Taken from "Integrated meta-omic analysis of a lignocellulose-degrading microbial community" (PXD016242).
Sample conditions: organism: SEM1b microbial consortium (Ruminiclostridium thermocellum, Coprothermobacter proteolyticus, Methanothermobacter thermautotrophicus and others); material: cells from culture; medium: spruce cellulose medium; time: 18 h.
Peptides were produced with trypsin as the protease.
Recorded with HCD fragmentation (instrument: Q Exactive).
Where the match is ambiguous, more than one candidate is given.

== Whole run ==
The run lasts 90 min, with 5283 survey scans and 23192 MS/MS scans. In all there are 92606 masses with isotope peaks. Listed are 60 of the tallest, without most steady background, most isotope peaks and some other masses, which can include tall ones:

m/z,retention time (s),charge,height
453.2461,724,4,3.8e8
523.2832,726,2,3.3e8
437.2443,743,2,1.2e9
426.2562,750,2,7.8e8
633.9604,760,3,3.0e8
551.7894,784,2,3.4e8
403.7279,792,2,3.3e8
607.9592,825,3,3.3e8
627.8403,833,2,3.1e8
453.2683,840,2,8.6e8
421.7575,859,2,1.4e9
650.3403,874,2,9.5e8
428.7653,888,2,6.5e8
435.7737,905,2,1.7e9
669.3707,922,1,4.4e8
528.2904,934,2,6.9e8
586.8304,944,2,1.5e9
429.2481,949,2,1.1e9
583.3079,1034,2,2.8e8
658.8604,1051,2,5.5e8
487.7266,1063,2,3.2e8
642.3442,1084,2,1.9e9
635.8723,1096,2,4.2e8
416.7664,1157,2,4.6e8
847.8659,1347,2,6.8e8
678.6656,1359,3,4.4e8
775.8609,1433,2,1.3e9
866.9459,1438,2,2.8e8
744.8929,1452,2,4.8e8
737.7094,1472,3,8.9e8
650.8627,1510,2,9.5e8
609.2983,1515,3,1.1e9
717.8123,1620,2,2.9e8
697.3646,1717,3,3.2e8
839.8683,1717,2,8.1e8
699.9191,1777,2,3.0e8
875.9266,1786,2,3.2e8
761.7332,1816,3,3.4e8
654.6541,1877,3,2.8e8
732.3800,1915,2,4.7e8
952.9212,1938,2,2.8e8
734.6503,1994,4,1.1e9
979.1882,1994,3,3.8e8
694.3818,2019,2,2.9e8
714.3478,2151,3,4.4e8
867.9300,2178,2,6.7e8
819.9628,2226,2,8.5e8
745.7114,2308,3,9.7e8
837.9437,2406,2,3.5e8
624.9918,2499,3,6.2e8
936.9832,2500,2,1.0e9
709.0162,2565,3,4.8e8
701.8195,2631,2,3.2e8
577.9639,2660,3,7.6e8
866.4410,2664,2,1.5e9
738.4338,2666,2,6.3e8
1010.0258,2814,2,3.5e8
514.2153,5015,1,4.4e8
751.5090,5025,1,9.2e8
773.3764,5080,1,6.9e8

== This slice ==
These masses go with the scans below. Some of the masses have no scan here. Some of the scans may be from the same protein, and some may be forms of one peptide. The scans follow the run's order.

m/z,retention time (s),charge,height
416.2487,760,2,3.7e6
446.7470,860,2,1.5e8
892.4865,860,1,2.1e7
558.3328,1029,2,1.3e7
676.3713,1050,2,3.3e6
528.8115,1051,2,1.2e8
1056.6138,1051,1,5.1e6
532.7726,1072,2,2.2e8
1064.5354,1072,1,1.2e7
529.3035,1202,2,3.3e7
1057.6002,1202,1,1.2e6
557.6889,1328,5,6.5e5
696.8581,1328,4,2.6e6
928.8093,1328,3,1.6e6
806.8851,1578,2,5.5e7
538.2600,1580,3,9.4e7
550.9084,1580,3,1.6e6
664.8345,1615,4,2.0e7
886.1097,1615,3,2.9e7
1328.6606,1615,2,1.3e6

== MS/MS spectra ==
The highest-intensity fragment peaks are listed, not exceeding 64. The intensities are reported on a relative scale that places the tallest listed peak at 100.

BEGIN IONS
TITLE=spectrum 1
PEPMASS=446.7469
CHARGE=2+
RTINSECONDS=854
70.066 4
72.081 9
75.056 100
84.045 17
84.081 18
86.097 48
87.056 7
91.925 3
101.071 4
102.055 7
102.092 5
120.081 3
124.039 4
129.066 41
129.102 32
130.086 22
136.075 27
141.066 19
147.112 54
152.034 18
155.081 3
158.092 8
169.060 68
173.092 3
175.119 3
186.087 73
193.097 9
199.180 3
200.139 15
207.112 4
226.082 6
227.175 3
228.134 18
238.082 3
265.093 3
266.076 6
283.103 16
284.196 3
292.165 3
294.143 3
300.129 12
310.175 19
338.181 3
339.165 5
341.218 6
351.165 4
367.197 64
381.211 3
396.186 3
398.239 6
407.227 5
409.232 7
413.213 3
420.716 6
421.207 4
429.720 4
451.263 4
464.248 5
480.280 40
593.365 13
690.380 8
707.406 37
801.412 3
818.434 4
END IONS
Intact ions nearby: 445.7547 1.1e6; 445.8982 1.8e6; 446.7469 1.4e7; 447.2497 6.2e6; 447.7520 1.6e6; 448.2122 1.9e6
Fragment matches: 147.11 (y1 +K), 310.18 (y2 +Y), 367.20 (y3 +G), 480.28 (y4 +L), 593.37 (y5 +L), 707.41 (y6 +N), 186.09 (b2 +GQ), 300.13 (b3 +N), 413.21 (b4 +L), 129.10 (y1-H2O), 130.09 (y1-NH3), 292.17 (y2-H2O), 690.38 (y6-NH3), 818.43 (y7-NH3), 169.06 (b2-NH3), 283.10 (b3-NH3), 396.19 (b4-NH3), 158.09 (a2), 199.18 (int LL-CO), 200.14 (int NL-CO), 227.18 (int LL), 228.13 (int NL), 284.20 (int LLG), 341.22 (int NLL), 398.24 (int NLLG), 84.05 (Q-NH3 immonium), 84.08 (K-NH3 immonium), 86.10 (L/I immonium), 87.06 (N immonium), 101.07 (Q immonium), 136.08 (Y immonium)
What it could be:
- GQNLLGYK, firm
Protein: Conserved carboxylase region (Cthe_0701, A3DDA7, Acetivibrio thermocellus)

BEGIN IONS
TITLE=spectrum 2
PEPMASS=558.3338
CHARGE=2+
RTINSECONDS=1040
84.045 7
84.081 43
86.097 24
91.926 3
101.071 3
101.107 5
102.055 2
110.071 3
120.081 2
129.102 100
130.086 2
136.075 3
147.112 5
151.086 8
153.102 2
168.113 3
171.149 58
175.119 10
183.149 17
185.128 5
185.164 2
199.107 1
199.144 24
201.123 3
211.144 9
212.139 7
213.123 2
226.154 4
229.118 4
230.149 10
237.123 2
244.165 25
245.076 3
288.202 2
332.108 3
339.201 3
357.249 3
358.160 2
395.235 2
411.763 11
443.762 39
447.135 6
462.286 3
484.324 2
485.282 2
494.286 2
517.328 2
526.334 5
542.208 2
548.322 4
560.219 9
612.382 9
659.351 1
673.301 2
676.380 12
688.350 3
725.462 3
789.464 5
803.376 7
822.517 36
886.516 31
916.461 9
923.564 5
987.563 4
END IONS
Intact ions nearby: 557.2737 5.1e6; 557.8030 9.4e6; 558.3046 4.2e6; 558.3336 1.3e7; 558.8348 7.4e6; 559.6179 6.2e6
Fragment matches: 175.12 (y1 +R), 288.20 (y2 +L), 548.32 (y4 +M(+15.99)L), 676.38 (y5 +Q), 789.46 (y6 +L), 395.24 (y6²⁺), 886.52 (y7 +P), 443.76 (y7²⁺), 987.56 (y8 +T), 494.29 (y8²⁺), 230.15 (b2 +KT), 484.32 (y4-CH4SO), 612.38 (y5-CH4SO), 659.35 (y5-NH3), 725.46 (y6-CH4SO), 822.52 (y7-CH4SO), 411.76 (y7-CH4SO²⁺), 923.56 (y8-CH4SO), 462.29 (y8-CH4SO²⁺), 485.28 (y8-H2O²⁺), 212.14 (b2-H2O), 213.12 (b2-NH3), 101.11 (a1), 526.33 (precursor-CH4SO²⁺), 339.20 (int PLQ), 84.05 (Q-NH3 immonium), 84.08 (K-NH3 immonium), 86.10 (L/I immonium), 101.07 (Q immonium)
What it could be:
- KTPLQM(+15.99)LLR, firm
Protein: Conserved carboxylase region (Cthe_0701, A3DDA7, Acetivibrio thermocellus)
Likely interfering peptide: VVLDESDIPK, charge 2, m/z 557.80; its peaks: 147.11 (y1), 199.14 (b2), 244.17 (y2), 357.25 (y3), 688.35 (y6), 803.38 (y7), 916.46 (y8)

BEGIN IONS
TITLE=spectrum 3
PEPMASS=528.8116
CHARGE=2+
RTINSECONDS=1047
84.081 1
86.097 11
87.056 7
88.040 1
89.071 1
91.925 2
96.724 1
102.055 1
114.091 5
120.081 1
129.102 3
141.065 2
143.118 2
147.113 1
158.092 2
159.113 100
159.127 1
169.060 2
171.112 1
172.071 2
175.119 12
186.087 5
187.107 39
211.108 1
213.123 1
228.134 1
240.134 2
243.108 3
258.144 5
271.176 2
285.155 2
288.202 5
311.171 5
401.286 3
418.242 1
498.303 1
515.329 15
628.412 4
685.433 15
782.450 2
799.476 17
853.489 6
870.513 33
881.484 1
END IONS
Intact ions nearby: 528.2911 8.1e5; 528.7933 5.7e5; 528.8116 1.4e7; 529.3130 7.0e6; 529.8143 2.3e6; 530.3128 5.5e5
Fragment matches: 175.12 (y1 +R), 288.20 (y2 +I), 401.29 (y3 +I), 515.33 (y4 +N), 628.41 (y5 +I), 685.43 (y6 +G), 799.48 (y7 +N), 870.51 (y8 +A), 187.11 (b2 +SV), 258.14 (b3 +A), 158.09 (y1-NH3), 271.18 (y2-NH3), 498.30 (y4-NH3), 782.45 (y7-NH3), 853.49 (y8-NH3), 240.13 (b3-H2O), 159.11 (a2), 143.12 (int VA-CO), 171.11 (int VA), 172.07 (int NG), 186.09 (int AN), 228.13 (int IN), 243.11 (int ANG), 285.16 (int VAN), 86.10 (L/I immonium), 87.06 (N immonium)
What it could be:
- SVANGINIIR, firm
Protein: Conserved carboxylase region (Cthe_0701, A3DDA7, Acetivibrio thermocellus)

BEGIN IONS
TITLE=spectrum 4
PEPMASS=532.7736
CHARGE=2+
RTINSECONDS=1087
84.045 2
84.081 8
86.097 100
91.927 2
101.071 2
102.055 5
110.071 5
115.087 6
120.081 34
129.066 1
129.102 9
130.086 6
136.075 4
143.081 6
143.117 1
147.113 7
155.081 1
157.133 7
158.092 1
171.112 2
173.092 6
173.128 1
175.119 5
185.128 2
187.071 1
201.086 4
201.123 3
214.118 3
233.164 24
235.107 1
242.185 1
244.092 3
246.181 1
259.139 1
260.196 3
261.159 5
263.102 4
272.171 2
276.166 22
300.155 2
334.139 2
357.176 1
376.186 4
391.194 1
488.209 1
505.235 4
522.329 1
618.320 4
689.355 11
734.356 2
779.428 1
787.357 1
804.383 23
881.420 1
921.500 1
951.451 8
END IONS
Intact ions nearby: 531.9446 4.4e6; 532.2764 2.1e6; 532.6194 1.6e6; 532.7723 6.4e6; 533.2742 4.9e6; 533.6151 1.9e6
Fragment matches: 175.12 (y1 +R), 276.17 (y2 +T), 391.19 (y3 +D), 505.24 (y4 +N), 618.32 (y5 +L), 689.36 (y6 +A), 804.38 (y7 +D), 951.45 (y8 +F), 261.16 (b2 +IF), 376.19 (b3 +D), 158.09 (y1-NH3), 259.14 (y2-NH3), 488.21 (y4-NH3), 787.36 (y7-NH3), 233.16 (a2), 157.13 (int AL-CO), 185.13 (int AL), 187.07 (int DA), 235.11 (int FD-CO), 263.10 (int FD), 300.16 (int DAL), 334.14 (int FDA), 86.10 (L/I immonium), 120.08 (F immonium)
What it could be:
- IFDALNDTR, firm
Protein: Conserved carboxylase region (Cthe_0701, A3DDA7, Acetivibrio thermocellus)

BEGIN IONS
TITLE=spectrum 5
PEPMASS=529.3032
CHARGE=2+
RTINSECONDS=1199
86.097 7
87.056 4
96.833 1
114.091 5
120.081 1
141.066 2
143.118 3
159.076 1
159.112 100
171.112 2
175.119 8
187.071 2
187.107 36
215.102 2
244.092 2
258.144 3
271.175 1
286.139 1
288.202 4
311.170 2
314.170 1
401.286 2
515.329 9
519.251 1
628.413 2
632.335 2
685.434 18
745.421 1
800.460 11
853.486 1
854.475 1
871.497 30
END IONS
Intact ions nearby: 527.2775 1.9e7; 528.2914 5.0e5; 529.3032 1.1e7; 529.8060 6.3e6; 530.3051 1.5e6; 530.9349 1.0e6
Against scan 3, this peptide measures about 0.98 Da heavier. Shared peaks include that scan's b2, b3, y1, y2, y3, y4, y5 and y6. Shifted by that mass: that scan's y7 to 800.46, y8 to 871.50.
Fragment matches: 175.12 (y1 +R), 288.20 (y2 +I), 401.29 (y3 +I), 515.33 (y4 +N), 628.41 (y5 +I), 685.43 (y6 +G), 800.46 (y7 +N(+0.98)), 871.50 (y8 +A), 187.11 (b2 +SV), 258.14 (b3 +A), 271.18 (y2-NH3), 854.48 (y8-NH3), 159.11 (a2), 143.12 (int VA-CO), 159.08 (int AN(+0.98)-CO), 171.11 (int VA), 187.07 (int AN(+0.98)), 244.09 (int AN(+0.98)G), 286.14 (int VAN(+0.98)), 86.10 (L/I immonium), 87.06 (N immonium)
What it could be:
- SVAN(+0.98)GINIIR, firm
Protein: Conserved carboxylase region (Cthe_0701, A3DDA7, Acetivibrio thermocellus)

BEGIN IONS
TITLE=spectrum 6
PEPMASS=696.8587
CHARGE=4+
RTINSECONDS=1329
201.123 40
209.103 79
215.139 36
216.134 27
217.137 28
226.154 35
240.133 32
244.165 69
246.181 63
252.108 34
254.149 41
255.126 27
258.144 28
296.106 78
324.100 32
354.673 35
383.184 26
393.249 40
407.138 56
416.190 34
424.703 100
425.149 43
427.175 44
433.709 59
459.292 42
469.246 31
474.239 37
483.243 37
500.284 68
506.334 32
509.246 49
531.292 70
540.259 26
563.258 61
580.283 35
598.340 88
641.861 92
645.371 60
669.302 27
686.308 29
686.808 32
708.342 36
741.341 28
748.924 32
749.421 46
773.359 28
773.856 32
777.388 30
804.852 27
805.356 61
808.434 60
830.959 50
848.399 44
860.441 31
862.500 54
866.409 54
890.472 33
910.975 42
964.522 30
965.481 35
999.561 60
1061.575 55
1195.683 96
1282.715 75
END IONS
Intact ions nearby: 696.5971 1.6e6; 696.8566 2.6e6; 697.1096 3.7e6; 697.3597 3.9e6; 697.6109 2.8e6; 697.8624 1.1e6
Fragment matches: 246.18 (y2 +VK), 393.25 (y3 +F), 506.33 (y4 +L), 862.50 (y7 +NLE), 999.56 (y8 +H), 500.28 (y8²⁺), 1195.68 (y10 +PV), 598.34 (y10²⁺), 1282.72 (y11 +S), 641.86 (y11²⁺), 748.92 (y13²⁺ +TI), 258.14 (b2 +KE), 509.25 (b5 +GGH), 255.13 (b5²⁺), 580.28 (b6 +A), 708.34 (b7 +Q), 354.67 (b7²⁺), 383.18 (b8²⁺ +G), 866.41 (b9 +T), 433.71 (b9²⁺), 965.48 (b10 +V), 483.24 (b10²⁺), 563.26 (b11²⁺ +C(+57.02)), 240.13 (b2-H2O), 848.40 (b9-H2O), 424.70 (b9-H2O²⁺), 474.24 (b10-H2O²⁺), 686.31 (b13-H2O²⁺), 201.12 (int TV), 209.10 (int HA), 215.14 (int TI), 252.11 (int HN), 296.11 (int C(+57.02)Y-CO), 324.10 (int C(+57.02)Y), 407.14 (int C(+57.02)YT-H2O), 425.15 (int C(+57.02)YT), 686.81 (b13-H2O²⁺ 13C), 749.42 (y13²⁺ 13C)
What it could be:
- KEGGHAQGTVC(+57.02)YTISPVHNLELFVK, firm
Protein: Conserved carboxylase region (Cthe_0701, A3DDA7, Acetivibrio thermocellus)

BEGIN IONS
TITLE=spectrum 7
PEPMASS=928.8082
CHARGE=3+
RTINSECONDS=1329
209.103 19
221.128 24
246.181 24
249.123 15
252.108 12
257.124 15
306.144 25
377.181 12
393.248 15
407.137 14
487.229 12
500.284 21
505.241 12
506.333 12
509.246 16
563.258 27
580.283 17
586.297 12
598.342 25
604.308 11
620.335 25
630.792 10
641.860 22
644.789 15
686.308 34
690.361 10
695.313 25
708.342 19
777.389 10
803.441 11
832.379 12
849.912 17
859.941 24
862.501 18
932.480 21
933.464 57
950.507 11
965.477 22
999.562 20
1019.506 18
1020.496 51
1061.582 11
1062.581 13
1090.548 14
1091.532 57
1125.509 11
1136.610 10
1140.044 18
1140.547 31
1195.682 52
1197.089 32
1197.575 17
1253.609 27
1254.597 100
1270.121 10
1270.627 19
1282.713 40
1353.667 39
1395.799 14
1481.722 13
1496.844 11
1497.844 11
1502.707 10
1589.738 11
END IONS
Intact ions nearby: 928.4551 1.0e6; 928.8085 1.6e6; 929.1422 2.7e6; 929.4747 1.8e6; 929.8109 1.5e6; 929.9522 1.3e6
The same neutral mass as scan 6, at another charge and at about the same time. Recurring here: scan 6's y4, y7, y8, y8²⁺, y10, y10²⁺, y11 and y11²⁺.
Fragment matches: 246.18 (y2 +VK), 393.25 (y3 +F), 506.33 (y4 +L), 862.50 (y7 +NLE), 999.56 (y8 +H), 500.28 (y8²⁺), 1195.68 (y10 +PV), 598.34 (y10²⁺), 1282.71 (y11 +S), 641.86 (y11²⁺), 1395.80 (y12 +I), 1496.84 (y13 +T), 509.25 (b5), 580.28 (b6 +A), 708.34 (b7 +Q), 965.48 (b10 +GTV), 1125.51 (b11 +C(+57.02)), 563.26 (b11²⁺), 644.79 (b12²⁺ +Y), 695.31 (b13²⁺ +T), 1502.71 (b14 +I), 1589.74 (b15 +S), 1140.04 (b21²⁺), 1270.12 (b23²⁺ +LF), 686.31 (b13-H2O²⁺), 252.11 (int GGH), 257.12 (int AQG), 690.36 (int PVHNLE), 1140.55 (b21²⁺ 13C), 1270.63 (b23²⁺ 13C), 1497.84 (y13 13C)
What it could be:
- KEGGHAQGTVC(+57.02)YTISPVHNLELFVK, firm
Protein: Conserved carboxylase region (Cthe_0701, A3DDA7, Acetivibrio thermocellus)

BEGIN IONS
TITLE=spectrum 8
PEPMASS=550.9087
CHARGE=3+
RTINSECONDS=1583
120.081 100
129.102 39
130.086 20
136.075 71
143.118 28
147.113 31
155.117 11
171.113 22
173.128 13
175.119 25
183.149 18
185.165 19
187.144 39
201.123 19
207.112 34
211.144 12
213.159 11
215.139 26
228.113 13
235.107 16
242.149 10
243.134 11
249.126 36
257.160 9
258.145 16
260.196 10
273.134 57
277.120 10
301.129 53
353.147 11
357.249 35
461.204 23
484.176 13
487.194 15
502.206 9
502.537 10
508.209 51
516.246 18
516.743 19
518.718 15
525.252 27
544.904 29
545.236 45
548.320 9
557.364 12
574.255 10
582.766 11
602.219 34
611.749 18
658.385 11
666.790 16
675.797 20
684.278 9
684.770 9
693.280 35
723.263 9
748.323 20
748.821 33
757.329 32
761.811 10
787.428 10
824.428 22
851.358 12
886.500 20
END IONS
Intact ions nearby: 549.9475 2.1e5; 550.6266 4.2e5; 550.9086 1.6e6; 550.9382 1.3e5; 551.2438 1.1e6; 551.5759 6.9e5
Fragment matches: 147.11 (y1 +K), 851.36 (y6), 525.25 (y8²⁺ +VV), 582.77 (y9²⁺ +D), 675.80 (y11²⁺ +AD), 757.33 (y12²⁺ +Y), 301.13 (b2 +HY), 487.19 (b4 +AD), 602.22 (b5 +D), 484.18 (b8²⁺ +VVE(+37.95)), 129.10 (y1-H2O), 130.09 (y1-NH3), 257.16 (y2-H2O), 258.15 (y2-NH3), 516.25 (y8-H2O²⁺), 516.74 (y8-NH3²⁺), 574.26 (y9-NH3²⁺), 666.79 (y11-H2O²⁺), 748.32 (y12-H2O²⁺), 748.82 (y12-NH3²⁺), 273.13 (a2), 544.90 (precursor-H2O³⁺), 545.24 (precursor-NH3³⁺), 207.11 (int YA-CO), 235.11 (int YA), 120.08 (F immonium), 136.08 (Y immonium)
What it could be:
- HYADDVVEYFVQK and a calcium ion in place of two protons (+37.947 Da), position not fixed by the fragments, good
Protein: Conserved carboxylase region (Cthe_0701, A3DDA7, Acetivibrio thermocellus)

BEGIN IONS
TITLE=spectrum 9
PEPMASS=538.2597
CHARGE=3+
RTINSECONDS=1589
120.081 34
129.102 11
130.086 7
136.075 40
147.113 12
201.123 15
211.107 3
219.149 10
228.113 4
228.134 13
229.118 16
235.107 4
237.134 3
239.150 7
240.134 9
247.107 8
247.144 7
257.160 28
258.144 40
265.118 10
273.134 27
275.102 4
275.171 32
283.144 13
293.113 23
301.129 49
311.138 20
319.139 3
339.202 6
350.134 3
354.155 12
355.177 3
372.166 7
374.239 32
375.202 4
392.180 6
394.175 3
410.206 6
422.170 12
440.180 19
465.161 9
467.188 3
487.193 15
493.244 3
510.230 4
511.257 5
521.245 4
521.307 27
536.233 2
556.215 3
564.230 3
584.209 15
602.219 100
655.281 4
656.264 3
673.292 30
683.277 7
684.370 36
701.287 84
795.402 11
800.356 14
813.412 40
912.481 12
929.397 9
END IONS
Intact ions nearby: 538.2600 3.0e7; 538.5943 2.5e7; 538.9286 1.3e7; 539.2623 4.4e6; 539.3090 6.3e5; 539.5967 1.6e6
Relative to scan 8, this peptide measures about 37.95 Da lighter. Recurring here: scan 8's b2, b4, b5 and y1. Shifted by that mass: that scan's y6 to 813.41.
Fragment matches: 147.11 (y1 +K), 275.17 (y2 +Q), 374.24 (y3 +V), 521.31 (y4 +F), 684.37 (y5 +Y), 813.41 (y6 +E), 912.48 (y7 +V), 301.13 (b2 +HY), 372.17 (b3 +A), 487.19 (b4 +D), 602.22 (b5 +D), 701.29 (b6 +V), 800.36 (b7 +V), 929.40 (b8 +E), 129.10 (y1-H2O), 130.09 (y1-NH3), 257.16 (y2-H2O), 258.14 (y2-NH3), 795.40 (y6-H2O), 354.16 (b3-H2O), 584.21 (b5-H2O), 683.28 (b6-H2O), 273.13 (a2), 673.29 (a6), 201.12 (int VE-CO), 211.11 (int VE-H2O), 219.15 (int FV-CO), 228.13 (int VQ), 229.12 (int VE), 235.11 (int YA), 247.14 (int FV), 265.12 (int EY-CO), 275.10 (int EY-H2O), 283.14 (int YF-CO), 293.11 (int EY), 311.14 (int YF), 350.13 (int YAD), 375.20 (int FVQ), 392.18 (int VEY), 410.21 (int YFV), 422.17 (int EYF-H2O), 440.18 (int EYF), 465.16 (int YADD), 120.08 (F immonium), 136.08 (Y immonium)
What it could be:
- HYADDVVEYFVQK, firm
Protein: Conserved carboxylase region (Cthe_0701, A3DDA7, Acetivibrio thermocellus)

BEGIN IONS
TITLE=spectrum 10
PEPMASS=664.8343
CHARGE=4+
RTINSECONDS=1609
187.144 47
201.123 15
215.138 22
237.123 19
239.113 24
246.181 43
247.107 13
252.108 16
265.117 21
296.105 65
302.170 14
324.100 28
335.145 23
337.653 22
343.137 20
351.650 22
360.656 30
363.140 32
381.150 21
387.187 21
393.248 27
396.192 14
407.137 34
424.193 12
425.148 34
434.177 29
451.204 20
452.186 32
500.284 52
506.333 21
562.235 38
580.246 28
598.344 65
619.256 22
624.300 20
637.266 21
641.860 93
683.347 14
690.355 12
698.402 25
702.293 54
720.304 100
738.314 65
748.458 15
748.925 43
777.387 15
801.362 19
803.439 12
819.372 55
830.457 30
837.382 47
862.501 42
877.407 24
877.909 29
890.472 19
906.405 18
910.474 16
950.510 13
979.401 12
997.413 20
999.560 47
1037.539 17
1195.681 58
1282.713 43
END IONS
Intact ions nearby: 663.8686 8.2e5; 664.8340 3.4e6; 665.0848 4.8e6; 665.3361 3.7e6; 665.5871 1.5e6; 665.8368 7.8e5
Compared with scan 7, the neutral mass is about 128.09 Da lighter. Shared peaks include that scan's y4, y7, y8, y8²⁺, y10, y10²⁺, y11 and y11²⁺. Shifted by that mass: scan 7's b5 to 381.15 (b4 here), b6 to 452.19 (b5 here), b7 to 580.25 (b6 here), b10 to 837.38 (b9 here), b11 to 997.41 (b10 here).
Fragment matches: 246.18 (y2 +VK), 393.25 (y3 +F), 506.33 (y4 +L), 748.46 (y6 +LE), 862.50 (y7 +N), 999.56 (y8 +H), 500.28 (y8²⁺), 1195.68 (y10 +PV), 598.34 (y10²⁺), 1282.71 (y11 +S), 641.86 (y11²⁺), 698.40 (y12²⁺ +I), 748.93 (y13²⁺ +T), 830.46 (y14²⁺ +Y), 910.47 (y15²⁺ +C(+57.02)), 381.15 (b4), 452.19 (b5 +A), 580.25 (b6 +Q), 637.27 (b7 +G), 738.31 (b8 +T), 837.38 (b9 +V), 997.41 (b10 +C(+57.02)), 363.14 (b4-H2O), 434.18 (b5-H2O), 562.24 (b6-H2O), 619.26 (b7-H2O), 720.30 (b8-H2O), 360.66 (b8-H2O²⁺), 819.37 (b9-H2O), 979.40 (b10-H2O), 424.19 (a5), 187.14 (int TI-CO), 201.12 (int TV), 215.14 (int TI), 237.12 (int YT-CO), 247.11 (int YT-H2O), 252.11 (int HN), 265.12 (int YT), 296.11 (int C(+57.02)Y-CO), 302.17 (int TIS), 324.10 (int C(+57.02)Y), 407.14 (int C(+57.02)YT-H2O), 425.15 (int C(+57.02)YT), 690.36 (int PVHNLE)
What it could be:
- EGGHAQGTVC(+57.02)YTISPVHNLELFVK, firm
Protein: Conserved carboxylase region (Cthe_0701, A3DDA7, Acetivibrio thermocellus)

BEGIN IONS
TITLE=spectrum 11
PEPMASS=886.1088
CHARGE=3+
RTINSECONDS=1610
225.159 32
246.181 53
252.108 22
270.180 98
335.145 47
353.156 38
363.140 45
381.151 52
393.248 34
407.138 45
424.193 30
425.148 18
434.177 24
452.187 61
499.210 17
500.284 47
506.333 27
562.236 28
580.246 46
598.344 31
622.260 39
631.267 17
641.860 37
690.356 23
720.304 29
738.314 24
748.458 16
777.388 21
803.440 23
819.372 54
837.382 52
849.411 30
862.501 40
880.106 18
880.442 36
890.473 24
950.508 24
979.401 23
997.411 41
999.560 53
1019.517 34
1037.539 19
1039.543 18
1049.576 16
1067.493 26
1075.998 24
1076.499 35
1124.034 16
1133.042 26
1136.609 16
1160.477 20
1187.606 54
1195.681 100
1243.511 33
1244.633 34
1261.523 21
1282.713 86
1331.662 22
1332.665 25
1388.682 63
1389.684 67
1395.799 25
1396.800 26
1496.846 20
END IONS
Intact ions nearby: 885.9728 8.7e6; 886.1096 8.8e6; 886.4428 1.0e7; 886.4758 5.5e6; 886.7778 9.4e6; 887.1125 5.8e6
The same neutral mass as scan 10, at another charge and at about the same time. Recurring here: scan 10's y6, y7, y8, y8²⁺, y10, y10²⁺, y11 and y11²⁺.
Fragment matches: 246.18 (y2 +VK), 393.25 (y3 +F), 506.33 (y4 +L), 748.46 (y6 +LE), 862.50 (y7 +N), 999.56 (y8 +H), 500.28 (y8²⁺), 1195.68 (y10 +PV), 598.34 (y10²⁺), 1282.71 (y11 +S), 641.86 (y11²⁺), 1395.80 (y12 +I), 1496.85 (y13 +T), 381.15 (b4), 452.19 (b5 +A), 580.25 (b6 +Q), 738.31 (b8 +GT), 837.38 (b9 +V), 997.41 (b10 +C(+57.02)), 499.21 (b10²⁺), 1160.48 (b11 +Y), 1261.52 (b12 +T), 631.27 (b12²⁺), 1076.00 (b20²⁺), 363.14 (b4-H2O), 434.18 (b5-H2O), 562.24 (b6-H2O), 720.30 (b8-H2O), 819.37 (b9-H2O), 979.40 (b10-H2O), 1243.51 (b12-H2O), 622.26 (b12-H2O²⁺), 1067.49 (b20-NH3²⁺), 1124.03 (b21-NH3²⁺), 353.16 (a4), 424.19 (a5), 880.11 (precursor-H2O³⁺), 880.44 (precursor-NH3³⁺), 252.11 (int HN), 407.14 (int C(+57.02)YT-H2O), 425.15 (int C(+57.02)YT), 690.36 (int PVHNLE), 1076.50 (b20²⁺ 13C), 1396.80 (y12 13C)
What it could be:
- EGGHAQGTVC(+57.02)YTISPVHNLELFVK, firm
Protein: Conserved carboxylase region (Cthe_0701, A3DDA7, Acetivibrio thermocellus)

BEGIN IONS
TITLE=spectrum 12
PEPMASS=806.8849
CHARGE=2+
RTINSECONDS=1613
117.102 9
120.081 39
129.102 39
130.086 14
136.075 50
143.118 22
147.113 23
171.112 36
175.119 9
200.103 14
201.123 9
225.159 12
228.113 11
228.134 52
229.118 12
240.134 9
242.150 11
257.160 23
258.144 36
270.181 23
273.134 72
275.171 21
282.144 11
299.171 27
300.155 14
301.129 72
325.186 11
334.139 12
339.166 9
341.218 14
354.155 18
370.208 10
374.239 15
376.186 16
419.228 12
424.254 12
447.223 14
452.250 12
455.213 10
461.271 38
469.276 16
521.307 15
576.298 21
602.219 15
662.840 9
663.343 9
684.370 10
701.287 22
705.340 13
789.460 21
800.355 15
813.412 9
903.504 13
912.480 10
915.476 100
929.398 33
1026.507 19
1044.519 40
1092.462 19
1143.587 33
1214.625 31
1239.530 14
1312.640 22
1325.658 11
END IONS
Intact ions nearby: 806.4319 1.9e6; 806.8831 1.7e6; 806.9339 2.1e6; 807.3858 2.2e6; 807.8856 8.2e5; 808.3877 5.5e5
The same neutral mass as scan 9, in a different charge state and at about the same time. Recurring here: that scan's b8, y1, y2, y3, y4, y5, y6 and y7.
Fragment matches: 147.11 (y1 +K), 275.17 (y2 +Q), 374.24 (y3 +V), 521.31 (y4 +F), 684.37 (y5 +Y), 813.41 (y6 +E), 912.48 (y7 +V), 1312.64 (y11), 301.13 (b2 +HY), 602.22 (b5 +ADD), 701.29 (b6 +V), 800.36 (b7 +V), 929.40 (b8 +E), 1092.46 (b9 +Y), 1239.53 (b10 +F), 129.10 (y1-H2O), 130.09 (y1-NH3), 257.16 (y2-H2O), 258.14 (y2-NH3), 354.16 (b3-H2O), 273.13 (a2), 120.08 (F immonium), 136.08 (Y immonium)
What it could be:
- HYADDVVEYFVQK, firm
Protein: Conserved carboxylase region (Cthe_0701, A3DDA7, Acetivibrio thermocellus)

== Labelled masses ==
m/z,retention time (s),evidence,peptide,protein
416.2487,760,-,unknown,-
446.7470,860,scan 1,GQNLLGYK,Conserved carboxylase region (A3DDA7)
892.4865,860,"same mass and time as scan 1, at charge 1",GQNLLGYK,Conserved carboxylase region (A3DDA7)
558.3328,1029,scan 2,KTPLQM(+15.99)LLR,Conserved carboxylase region (A3DDA7)
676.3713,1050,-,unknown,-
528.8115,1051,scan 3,SVANGINIIR,Conserved carboxylase region (A3DDA7)
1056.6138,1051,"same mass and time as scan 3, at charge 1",SVANGINIIR,Conserved carboxylase region (A3DDA7)
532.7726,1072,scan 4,IFDALNDTR,Conserved carboxylase region (A3DDA7)
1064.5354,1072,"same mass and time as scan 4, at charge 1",IFDALNDTR,Conserved carboxylase region (A3DDA7)
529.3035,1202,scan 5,SVAN(+0.98)GINIIR,Conserved carboxylase region (A3DDA7)
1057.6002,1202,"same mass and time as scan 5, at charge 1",SVAN(+0.98)GINIIR,Conserved carboxylase region (A3DDA7)
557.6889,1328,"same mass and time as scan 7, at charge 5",KEGGHAQGTVC(+57.02)YTISPVHNLELFVK,Conserved carboxylase region (A3DDA7)
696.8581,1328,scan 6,KEGGHAQGTVC(+57.02)YTISPVHNLELFVK,Conserved carboxylase region (A3DDA7)
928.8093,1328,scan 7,KEGGHAQGTVC(+57.02)YTISPVHNLELFVK,Conserved carboxylase region (A3DDA7)
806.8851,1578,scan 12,HYADDVVEYFVQK,Conserved carboxylase region (A3DDA7)
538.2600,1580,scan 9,HYADDVVEYFVQK,Conserved carboxylase region (A3DDA7)
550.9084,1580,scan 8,"HYADDVVEYFVQK plus a calcium ion in place of two protons (+37.947 Da), site not determined",Conserved carboxylase region (A3DDA7)
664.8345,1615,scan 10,EGGHAQGTVC(+57.02)YTISPVHNLELFVK,Conserved carboxylase region (A3DDA7)
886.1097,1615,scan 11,EGGHAQGTVC(+57.02)YTISPVHNLELFVK,Conserved carboxylase region (A3DDA7)
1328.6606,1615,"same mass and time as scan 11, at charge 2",EGGHAQGTVC(+57.02)YTISPVHNLELFVK,Conserved carboxylase region (A3DDA7)

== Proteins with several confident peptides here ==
- Scans 1, 2, 3, 4, 5, 6, 7, 8, 9, 10, 11 and 12: 7 peptides of Conserved carboxylase region (Cthe_0701, A3DDA7, Acetivibrio thermocellus). These scans cover residues 75-123 and 134-158 of its 465 residues.